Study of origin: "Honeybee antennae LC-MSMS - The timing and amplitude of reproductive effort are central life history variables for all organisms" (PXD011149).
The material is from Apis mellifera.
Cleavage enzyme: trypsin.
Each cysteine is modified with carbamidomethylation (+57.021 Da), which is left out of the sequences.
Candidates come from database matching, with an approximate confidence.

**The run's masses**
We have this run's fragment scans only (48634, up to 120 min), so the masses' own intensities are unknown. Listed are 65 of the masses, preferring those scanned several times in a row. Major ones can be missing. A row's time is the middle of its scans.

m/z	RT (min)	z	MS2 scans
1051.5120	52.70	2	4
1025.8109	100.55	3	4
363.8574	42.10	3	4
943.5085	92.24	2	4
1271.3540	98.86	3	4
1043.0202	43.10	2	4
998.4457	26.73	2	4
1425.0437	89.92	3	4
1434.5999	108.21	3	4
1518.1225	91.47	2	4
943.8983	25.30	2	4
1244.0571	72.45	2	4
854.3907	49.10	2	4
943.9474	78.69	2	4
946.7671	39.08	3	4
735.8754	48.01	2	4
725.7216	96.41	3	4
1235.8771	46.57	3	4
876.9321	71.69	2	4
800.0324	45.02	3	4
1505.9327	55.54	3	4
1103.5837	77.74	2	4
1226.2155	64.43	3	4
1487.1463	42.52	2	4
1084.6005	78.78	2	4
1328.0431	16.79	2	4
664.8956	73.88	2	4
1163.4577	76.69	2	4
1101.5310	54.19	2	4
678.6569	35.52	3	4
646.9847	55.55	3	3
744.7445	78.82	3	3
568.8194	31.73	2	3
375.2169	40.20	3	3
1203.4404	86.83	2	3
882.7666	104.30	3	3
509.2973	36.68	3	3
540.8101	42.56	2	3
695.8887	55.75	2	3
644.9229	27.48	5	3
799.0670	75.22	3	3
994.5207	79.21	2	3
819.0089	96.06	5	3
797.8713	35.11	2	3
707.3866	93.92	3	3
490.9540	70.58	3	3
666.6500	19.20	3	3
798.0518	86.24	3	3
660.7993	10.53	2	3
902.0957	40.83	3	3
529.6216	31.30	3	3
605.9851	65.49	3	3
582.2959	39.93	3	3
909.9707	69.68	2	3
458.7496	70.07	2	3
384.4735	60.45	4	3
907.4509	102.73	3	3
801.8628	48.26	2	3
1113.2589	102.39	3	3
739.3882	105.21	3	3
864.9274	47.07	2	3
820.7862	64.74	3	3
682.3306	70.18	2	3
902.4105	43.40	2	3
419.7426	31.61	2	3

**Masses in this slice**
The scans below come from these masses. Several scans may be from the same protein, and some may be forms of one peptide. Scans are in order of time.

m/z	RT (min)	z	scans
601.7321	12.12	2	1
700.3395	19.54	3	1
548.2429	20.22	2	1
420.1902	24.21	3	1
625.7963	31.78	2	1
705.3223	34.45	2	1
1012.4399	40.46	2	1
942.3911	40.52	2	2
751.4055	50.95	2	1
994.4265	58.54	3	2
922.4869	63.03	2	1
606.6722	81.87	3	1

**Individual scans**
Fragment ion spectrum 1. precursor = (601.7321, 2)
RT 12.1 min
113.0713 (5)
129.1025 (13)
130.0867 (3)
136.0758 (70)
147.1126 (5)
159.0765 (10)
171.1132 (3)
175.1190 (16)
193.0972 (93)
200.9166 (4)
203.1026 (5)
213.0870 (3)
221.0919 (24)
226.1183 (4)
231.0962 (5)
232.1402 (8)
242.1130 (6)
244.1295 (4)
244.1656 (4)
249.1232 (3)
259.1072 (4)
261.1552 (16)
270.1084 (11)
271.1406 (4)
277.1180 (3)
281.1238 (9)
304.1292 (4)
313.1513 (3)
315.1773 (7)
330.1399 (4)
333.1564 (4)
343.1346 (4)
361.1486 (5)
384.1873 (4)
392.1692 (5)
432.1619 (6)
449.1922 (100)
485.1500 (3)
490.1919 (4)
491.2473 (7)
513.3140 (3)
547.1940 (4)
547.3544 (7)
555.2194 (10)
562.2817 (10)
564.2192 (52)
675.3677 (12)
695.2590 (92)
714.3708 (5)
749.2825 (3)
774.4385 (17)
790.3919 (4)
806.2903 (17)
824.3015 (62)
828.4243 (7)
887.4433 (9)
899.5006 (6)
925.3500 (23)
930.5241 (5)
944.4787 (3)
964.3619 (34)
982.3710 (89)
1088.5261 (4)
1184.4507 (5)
Fragment annotation: 136.0758 (imm(Y)), 159.0765 (internal GT), 175.1190 (y1), 193.0972 (a2), 203.1026 (internal TE-CO), 213.0870 (internal TE-H2O), 221.0919 (b2), 231.0962 (internal TE), 232.1402 (y2), 361.1486 (b4-H2O), 392.1692 (y3), 432.1619 (y4-NH3), 449.1922 (y4), 490.1919 (b5-H2O), 547.1940 (y5-NH3), 564.2192 (y5), 695.2590 (y6), 806.2903 (y7-H2O), 824.3015 (y7), 925.3500 (y8), 964.3619 (y9-H2O), 982.3710 (y9)
Sequence: GYGTEMDGCGR [99%]
Source protein: Tetraspanin (552124, A0A7M7GY86)

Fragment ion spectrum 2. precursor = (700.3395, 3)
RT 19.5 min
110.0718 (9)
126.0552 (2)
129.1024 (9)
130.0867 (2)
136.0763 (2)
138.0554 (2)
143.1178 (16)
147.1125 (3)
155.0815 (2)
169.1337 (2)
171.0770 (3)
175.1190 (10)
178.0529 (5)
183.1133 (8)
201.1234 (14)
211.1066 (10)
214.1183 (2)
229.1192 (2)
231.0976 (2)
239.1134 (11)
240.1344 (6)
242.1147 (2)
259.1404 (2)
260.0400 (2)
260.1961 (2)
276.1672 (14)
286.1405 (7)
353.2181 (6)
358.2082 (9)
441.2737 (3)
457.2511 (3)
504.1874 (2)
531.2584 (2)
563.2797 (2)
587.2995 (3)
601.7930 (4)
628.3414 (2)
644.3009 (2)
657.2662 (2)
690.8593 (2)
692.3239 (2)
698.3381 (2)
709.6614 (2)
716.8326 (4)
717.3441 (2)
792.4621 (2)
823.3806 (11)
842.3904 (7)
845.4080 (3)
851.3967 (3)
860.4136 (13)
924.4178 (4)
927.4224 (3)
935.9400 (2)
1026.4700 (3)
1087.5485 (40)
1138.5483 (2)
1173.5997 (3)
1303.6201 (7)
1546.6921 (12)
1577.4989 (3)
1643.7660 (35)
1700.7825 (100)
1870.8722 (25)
Fragment annotation: 155.0815 (internal GP), 175.1190 (y1), 201.1234 (a2), 211.1066 (b2-H2O), 229.1192 (b2), 231.0976 (internal ET), 259.1404 (y2-NH3), 276.1672 (y2), 286.1405 (b3), 563.2797 (y5), 601.7930 (y11++), 692.3239 (y6), 716.8326 (y13++), 842.3904 (y8-H2O), 860.4136 (y8), 935.9400 (y18++), 1087.5485 (y10), 1303.6201 (y12), 1546.6921 (y14), 1643.7660 (y15), 1700.7825 (y16), 1870.8722 (y18)
Sequence: EVGIGPNETDARPAEASETR [99%]
Source protein: Sister chromatid cohesion protein PDS5 homolog B isoform X3 (551462, A0A7M7GR88)

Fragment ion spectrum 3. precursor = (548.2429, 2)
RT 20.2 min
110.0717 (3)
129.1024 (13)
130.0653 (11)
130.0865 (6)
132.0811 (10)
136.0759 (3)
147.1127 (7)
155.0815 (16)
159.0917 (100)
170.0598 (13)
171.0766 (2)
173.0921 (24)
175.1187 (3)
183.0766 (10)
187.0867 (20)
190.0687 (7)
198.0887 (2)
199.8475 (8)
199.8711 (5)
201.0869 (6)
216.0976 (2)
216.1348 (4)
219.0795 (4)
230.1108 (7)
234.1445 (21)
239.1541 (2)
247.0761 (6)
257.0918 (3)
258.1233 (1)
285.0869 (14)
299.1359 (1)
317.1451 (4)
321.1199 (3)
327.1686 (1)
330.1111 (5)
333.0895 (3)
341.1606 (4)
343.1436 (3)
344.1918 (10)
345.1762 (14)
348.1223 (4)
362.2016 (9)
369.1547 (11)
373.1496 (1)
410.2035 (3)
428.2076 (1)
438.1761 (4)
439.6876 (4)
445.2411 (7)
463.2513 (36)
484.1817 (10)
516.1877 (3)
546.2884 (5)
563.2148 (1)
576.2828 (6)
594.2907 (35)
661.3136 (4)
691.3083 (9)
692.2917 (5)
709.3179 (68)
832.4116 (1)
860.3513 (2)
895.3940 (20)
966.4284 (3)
Fragment annotation: 129.1024 (y1-H2O), 130.0865 (y1-NH3), 147.1127 (y1), 159.0917 (imm(W)), 173.0921 (a2), 183.0766 (b2-H2O), 198.0887 (internal QS-H2O), 201.0869 (b2), 216.0976 (internal QS), 216.1348 (y2-H2O), 219.0795 (internal DM-CO), 230.1108 (internal TQ), 234.1445 (y2), 247.0761 (internal DM), 258.1233 (internal AW), 299.1359 (internal TQS-H2O), 317.1451 (internal TQS), 330.1111 (internal DMT-H2O), 344.1918 (y3-H2O), 345.1762 (y3-NH3), 348.1223 (internal DMT), 362.2016 (y3), 369.1547 (b3-H2O), 373.1496 (internal AWD), 439.6876 (y7-NH3++), 445.2411 (y4-H2O), 463.2513 (y4), 484.1817 (b4-H2O), 576.2828 (y5-H2O), 594.2907 (y5), 691.3083 (y6-H2O), 692.2917 (y6-NH3), 709.3179 (y6), 895.3940 (y7), 966.4284 (y8)
Sequence: EAWDMTQSK [99%]
Source protein: Tetraspanin (552124, A0A7M7GY86)

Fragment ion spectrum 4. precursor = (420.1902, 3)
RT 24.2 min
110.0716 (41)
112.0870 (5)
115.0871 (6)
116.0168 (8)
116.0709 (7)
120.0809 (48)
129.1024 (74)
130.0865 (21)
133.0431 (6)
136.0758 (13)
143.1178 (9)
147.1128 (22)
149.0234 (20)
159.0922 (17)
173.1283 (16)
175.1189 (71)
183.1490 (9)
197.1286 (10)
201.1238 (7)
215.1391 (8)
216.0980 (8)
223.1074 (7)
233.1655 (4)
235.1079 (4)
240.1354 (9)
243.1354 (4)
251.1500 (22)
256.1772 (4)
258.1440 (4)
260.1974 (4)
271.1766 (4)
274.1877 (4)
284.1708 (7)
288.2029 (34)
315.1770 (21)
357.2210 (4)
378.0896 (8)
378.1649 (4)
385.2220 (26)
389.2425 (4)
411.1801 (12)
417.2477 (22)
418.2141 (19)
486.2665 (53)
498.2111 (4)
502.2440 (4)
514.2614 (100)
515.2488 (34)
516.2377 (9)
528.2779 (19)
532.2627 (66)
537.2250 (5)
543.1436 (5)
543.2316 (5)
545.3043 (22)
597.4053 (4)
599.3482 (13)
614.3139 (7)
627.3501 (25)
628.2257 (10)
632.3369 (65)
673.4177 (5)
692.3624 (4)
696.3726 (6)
Fragment annotation: 110.0716 (imm(H)), 112.0870 (imm(R-NH3)), 133.0431 (imm(C(cam))), 159.0922 (imm(W)), 175.1189 (y1), 251.1500 (b2), 378.0896 (internal CCG), 411.1801 (b3), 532.2627 (y4), 628.2257 (b5)
Sequence: LHCCGVNGWR [99%]
Source protein: Tetraspanin (552124, A0A7M7GY86)
Probably mixed in: RVEEISQEIR/3 at m/z 420.23, with 256.1772 (b2), 288.2029 (y2), 385.2220 (b3), 417.2477 (y3), 514.2614 (b4), 545.3043 (y4), 632.3369 (y5)

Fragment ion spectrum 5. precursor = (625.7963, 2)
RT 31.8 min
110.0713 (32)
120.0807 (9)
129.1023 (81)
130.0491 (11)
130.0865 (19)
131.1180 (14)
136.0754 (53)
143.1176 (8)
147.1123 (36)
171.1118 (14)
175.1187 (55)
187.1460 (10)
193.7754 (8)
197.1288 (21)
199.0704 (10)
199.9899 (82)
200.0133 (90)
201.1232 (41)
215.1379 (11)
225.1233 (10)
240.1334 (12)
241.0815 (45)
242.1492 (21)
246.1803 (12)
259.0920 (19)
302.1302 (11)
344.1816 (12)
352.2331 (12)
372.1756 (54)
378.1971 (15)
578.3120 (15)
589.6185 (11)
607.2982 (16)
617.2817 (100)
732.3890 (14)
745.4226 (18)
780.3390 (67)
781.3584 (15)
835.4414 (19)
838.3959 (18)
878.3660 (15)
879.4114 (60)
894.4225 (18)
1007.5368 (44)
Fragment annotation: 130.0491 (b1), 136.0754 (imm(Y)), 175.1187 (y1), 241.0815 (b2-H2O), 259.0920 (b2), 344.1816 (a3), 372.1756 (b3), 617.2817 (y5), 780.3390 (y6), 879.4114 (y7)
Sequence: (+42.01)-SEIVYPQGCR [99%]
Source protein: Sister chromatid cohesion protein PDS5 homolog B isoform X3 (551462, A0A7M7GR88)

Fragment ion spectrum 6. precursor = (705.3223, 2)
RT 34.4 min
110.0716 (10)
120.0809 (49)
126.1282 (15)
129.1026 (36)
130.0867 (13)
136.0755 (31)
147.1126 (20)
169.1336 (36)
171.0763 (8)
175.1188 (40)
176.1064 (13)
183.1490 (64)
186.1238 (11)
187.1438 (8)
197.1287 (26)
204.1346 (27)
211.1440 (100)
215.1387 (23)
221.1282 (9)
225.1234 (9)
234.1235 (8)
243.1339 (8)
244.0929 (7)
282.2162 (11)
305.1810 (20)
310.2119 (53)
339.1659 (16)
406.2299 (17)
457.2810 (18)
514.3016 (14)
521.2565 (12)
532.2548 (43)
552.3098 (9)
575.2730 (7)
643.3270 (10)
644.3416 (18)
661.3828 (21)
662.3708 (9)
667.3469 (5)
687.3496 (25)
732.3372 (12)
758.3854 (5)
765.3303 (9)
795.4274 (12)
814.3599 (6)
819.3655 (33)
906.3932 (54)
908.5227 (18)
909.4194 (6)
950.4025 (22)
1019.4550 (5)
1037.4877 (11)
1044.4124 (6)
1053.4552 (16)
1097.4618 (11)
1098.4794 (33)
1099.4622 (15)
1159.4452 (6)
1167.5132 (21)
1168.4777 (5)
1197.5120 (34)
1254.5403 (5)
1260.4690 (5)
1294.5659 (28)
Fragment annotation: 120.0809 (imm(F)), 175.1188 (y1), 215.1387 (a2), 225.1234 (b2-H2O), 243.1339 (b2), 339.1659 (b3-H2O), 532.2548 (y4), 732.3372 (y6), 819.3655 (y7), 906.3932 (y8), 1053.4552 (y9), 1167.5132 (y10)
Sequence: EINFSSAEPMER [99%]
Source protein: Probable cGMP 3',5'-cyclic phosphodiesterase subunit delta (410525, A0A7M7R6F8)

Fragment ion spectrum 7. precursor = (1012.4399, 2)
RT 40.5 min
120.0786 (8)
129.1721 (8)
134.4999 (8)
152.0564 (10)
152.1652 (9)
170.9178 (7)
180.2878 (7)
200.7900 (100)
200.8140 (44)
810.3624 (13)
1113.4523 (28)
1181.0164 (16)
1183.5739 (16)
Fragment annotation: 810.3624 (y6), 1113.4523 (y9)
Sequence: (-17.03)-QLQNTDDIDTSYQDQEK [60%]; anything else [40%]
Source protein: Uncharacterized protein LOC551557 (551557, A0A7M7GW51), if the peptide is right

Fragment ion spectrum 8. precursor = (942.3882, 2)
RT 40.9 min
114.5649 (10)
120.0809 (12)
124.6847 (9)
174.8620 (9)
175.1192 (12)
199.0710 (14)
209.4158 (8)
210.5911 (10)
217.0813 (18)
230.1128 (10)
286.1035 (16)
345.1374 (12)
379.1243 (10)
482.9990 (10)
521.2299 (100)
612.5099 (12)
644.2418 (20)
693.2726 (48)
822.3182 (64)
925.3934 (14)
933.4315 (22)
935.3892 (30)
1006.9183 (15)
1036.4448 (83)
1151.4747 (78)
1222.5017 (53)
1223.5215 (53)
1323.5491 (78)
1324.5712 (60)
Fragment annotation: 175.1192 (y1), 199.0710 (b2-H2O), 217.0813 (b2), 230.1128 (internal QT), 286.1035 (b3-H2O), 345.1374 (internal SEQ), 521.2299 (y3), 644.2418 (b6-H2O), 693.2726 (y5), 822.3182 (y6), 935.3892 (y7), 1036.4448 (y8), 1151.4747 (y9), 1222.5017 (y10), 1323.5491 (y11)
Sequence: ESSEQTADTIEGDWCR [99%]
Source protein: Sister chromatid cohesion protein PDS5 homolog B isoform X3 (551462, A0A7M7GR88)

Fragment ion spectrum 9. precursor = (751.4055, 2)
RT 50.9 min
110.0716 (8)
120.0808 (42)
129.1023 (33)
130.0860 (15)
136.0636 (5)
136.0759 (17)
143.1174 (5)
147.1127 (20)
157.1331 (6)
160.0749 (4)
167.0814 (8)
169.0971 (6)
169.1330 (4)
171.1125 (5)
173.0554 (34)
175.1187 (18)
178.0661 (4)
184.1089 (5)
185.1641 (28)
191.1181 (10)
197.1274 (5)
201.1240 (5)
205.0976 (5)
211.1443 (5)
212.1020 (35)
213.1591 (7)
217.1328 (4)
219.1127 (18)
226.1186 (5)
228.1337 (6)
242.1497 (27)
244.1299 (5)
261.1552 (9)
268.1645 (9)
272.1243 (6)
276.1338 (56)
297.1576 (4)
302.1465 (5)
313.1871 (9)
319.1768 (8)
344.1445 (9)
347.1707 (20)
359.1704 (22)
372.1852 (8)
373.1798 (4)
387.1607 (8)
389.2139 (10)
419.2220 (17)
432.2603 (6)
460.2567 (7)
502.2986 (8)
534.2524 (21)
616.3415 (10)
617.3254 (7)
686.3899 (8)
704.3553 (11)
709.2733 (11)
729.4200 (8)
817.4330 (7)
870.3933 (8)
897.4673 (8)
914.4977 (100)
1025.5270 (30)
Fragment annotation: 120.0808 (imm(F)), 129.1023 (y1-H2O), 130.0860 (y1-NH3), 147.1127 (y1), 191.1181 (a2), 201.1240 (internal LS), 205.0976 (internal FG), 211.1443 (internal PL), 219.1127 (b2), 226.1186 (internal QP), 228.1337 (internal NL), 242.1497 (internal LQ), 276.1338 (b3), 313.1871 (internal ALQ), 319.1768 (a4), 347.1707 (b4), 372.1852 (y3-H2O), 432.2603 (a5), 460.2567 (b5), 617.3254 (y5), 704.3553 (y6), 817.4330 (y7), 897.4673 (y8-NH3), 914.4977 (y8), 1025.5270 (y9-NH3)
Sequence: AFGALQPLSNLNEK [95%]
Source protein: Uncharacterized protein LOC551557 (551557, A0A7M7GW51)

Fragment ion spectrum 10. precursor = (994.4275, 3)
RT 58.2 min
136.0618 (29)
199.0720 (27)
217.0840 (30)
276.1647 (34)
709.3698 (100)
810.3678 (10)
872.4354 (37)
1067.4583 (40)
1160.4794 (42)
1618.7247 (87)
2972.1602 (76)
Fragment annotation: 199.0720 (b2-H2O), 217.0840 (b2), 276.1647 (y2), 872.4354 (y7), 1067.4583 (y17++), 1618.7247 (y12)
Sequence: ESSEQTADTIEGDWCREDQLPEETR [60%]; anything else [40%]
Source protein: Sister chromatid cohesion protein PDS5 homolog B isoform X3 (551462, A0A7M7GR88), if the peptide is right

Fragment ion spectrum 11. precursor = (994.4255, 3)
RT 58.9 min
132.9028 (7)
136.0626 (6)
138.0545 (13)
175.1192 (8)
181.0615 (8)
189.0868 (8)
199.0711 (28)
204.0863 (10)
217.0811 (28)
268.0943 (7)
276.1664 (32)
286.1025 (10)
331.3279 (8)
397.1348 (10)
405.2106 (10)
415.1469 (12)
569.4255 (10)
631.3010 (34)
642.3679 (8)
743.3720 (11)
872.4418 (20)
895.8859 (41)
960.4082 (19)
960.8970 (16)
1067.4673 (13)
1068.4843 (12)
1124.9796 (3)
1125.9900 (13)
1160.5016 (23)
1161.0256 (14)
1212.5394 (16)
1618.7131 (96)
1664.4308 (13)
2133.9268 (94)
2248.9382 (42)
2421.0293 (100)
Against scan 8, the neutral mass is about 1097.49 Da heavier. The peaks in common include scan 8's b2 and y1. Moved by the same mass: scan 8's y3 to 1618.7131 (y12 here), y8 to 2133.9268 (y17 here), y9 to 2248.9382 (y18 here), y11 to 2421.0293 (y20 here).
Fragment annotation: 175.1192 (y1), 189.0868 (a2), 199.0711 (b2-H2O), 217.0811 (b2), 276.1664 (y2), 286.1025 (b3-H2O), 405.2106 (y3), 415.1469 (b4-H2O), 631.3010 (y5), 872.4418 (y7), 895.8859 (y14++), 960.4082 (y15++), 1067.4673 (y17++), 1124.9796 (y18++), 1160.5016 (y19++), 1618.7131 (y12), 2133.9268 (y17), 2248.9382 (y18), 2421.0293 (y20)
Sequence: ESSEQTADTIEGDWCREDQLPEETR [99%]
Source protein: Sister chromatid cohesion protein PDS5 homolog B isoform X3 (551462, A0A7M7GR88)

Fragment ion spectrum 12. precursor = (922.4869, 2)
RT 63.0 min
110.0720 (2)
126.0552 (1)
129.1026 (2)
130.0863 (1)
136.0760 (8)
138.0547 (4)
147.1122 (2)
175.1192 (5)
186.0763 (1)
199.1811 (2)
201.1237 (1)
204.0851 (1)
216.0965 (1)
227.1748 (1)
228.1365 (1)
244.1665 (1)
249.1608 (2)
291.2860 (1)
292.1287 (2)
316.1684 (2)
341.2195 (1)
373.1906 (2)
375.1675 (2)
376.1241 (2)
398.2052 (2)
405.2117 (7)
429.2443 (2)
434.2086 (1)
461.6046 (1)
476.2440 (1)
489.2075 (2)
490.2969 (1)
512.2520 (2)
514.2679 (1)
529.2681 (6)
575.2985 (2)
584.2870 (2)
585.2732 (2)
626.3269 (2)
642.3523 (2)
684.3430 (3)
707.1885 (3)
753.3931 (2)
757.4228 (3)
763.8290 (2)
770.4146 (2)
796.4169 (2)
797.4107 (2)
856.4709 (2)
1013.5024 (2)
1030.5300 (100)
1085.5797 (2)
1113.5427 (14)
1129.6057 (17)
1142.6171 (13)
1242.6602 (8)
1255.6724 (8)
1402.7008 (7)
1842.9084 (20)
Fragment annotation: 136.0760 (imm(Y)), 175.1192 (y1), 199.1811 (a2), 216.0965 (internal NT), 227.1748 (b2), 292.1287 (internal YQ), 341.2195 (b3), 373.1906 (internal CLV), 375.1675 (internal TCL), 512.2520 (y5-NH3), 529.2681 (y5), 584.2870 (b5-H2O), 585.2732 (b5-NH3), 642.3523 (y6), 753.3931 (y7-NH3), 770.4146 (y7), 797.4107 (b7-NH3), 1013.5024 (y9-NH3), 1030.5300 (y9), 1129.6057 (y10), 1242.6602 (y11), 1402.7008 (y12)
Sequence: LLNTCLVPYQLPAGER [99%]
Source protein: Sister chromatid cohesion protein PDS5 homolog B isoform X3 (551462, A0A7M7GR88)
Probably mixed in: LYQLALGGTAVGTGLNAPK/2 at m/z 922.52, with 147.1122 (y1), 244.1665 (y2), 405.2117 (b3), 429.2443 (y4), 757.4228 (y8), 1142.6171 (y13)

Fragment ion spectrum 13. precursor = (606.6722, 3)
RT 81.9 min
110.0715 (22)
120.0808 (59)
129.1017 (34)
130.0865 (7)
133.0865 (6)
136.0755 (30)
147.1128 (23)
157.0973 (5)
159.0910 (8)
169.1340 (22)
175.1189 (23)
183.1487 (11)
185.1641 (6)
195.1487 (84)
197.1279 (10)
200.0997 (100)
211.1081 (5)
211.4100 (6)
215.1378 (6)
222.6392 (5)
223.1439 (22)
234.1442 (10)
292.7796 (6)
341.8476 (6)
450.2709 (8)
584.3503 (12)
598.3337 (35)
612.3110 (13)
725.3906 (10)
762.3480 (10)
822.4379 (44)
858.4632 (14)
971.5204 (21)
Fragment annotation: none
Sequence: none found

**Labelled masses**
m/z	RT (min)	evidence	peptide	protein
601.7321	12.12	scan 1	GYGTEMDGCGR	Tetraspanin (A0A7M7GY86)
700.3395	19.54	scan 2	EVGIGPNETDARPAEASETR	Sister chromatid cohesion protein PDS5 homolog B isoform X3 (A0A7M7GR88)
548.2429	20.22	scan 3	EAWDMTQSK	Tetraspanin (A0A7M7GY86)
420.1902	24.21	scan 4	LHCCGVNGWR	Tetraspanin (A0A7M7GY86)
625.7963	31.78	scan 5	(+42.01)-SEIVYPQGCR	Sister chromatid cohesion protein PDS5 homolog B isoform X3 (A0A7M7GR88)
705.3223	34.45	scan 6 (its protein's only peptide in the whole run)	EINFSSAEPMER	Probable cGMP 3',5'-cyclic phosphodiesterase subunit delta (A0A7M7R6F8) (rests on one peptide)
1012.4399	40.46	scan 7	(-17.03)-QLQNTDDIDTSYQDQEK (uncertain)	Uncharacterized protein LOC551557 (A0A7M7GW51), if the peptide is right
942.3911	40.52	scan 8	ESSEQTADTIEGDWCR	Sister chromatid cohesion protein PDS5 homolog B isoform X3 (A0A7M7GR88)
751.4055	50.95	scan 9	AFGALQPLSNLNEK	Uncharacterized protein LOC551557 (A0A7M7GW51)
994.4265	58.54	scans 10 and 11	ESSEQTADTIEGDWCREDQLPEETR	Sister chromatid cohesion protein PDS5 homolog B isoform X3 (A0A7M7GR88)
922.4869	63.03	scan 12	LLNTCLVPYQLPAGER	Sister chromatid cohesion protein PDS5 homolog B isoform X3 (A0A7M7GR88)
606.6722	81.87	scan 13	unassigned	-

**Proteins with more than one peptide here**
- Scans 1, 3 and 4: 3 peptides of Tetraspanin (552124, A0A7M7GY86). These scans cover residues 2-12 and 140-158 of its 238 residues.
- Scans 2, 5, 8, 11 and 12: 5 peptides of Sister chromatid cohesion protein PDS5 homolog B isoform X3 (551462, A0A7M7GR88). These scans cover residues 2-11, 451-466, 792-816 and 1157-1176 of its 1203 residues. Scan 10 may belong here too.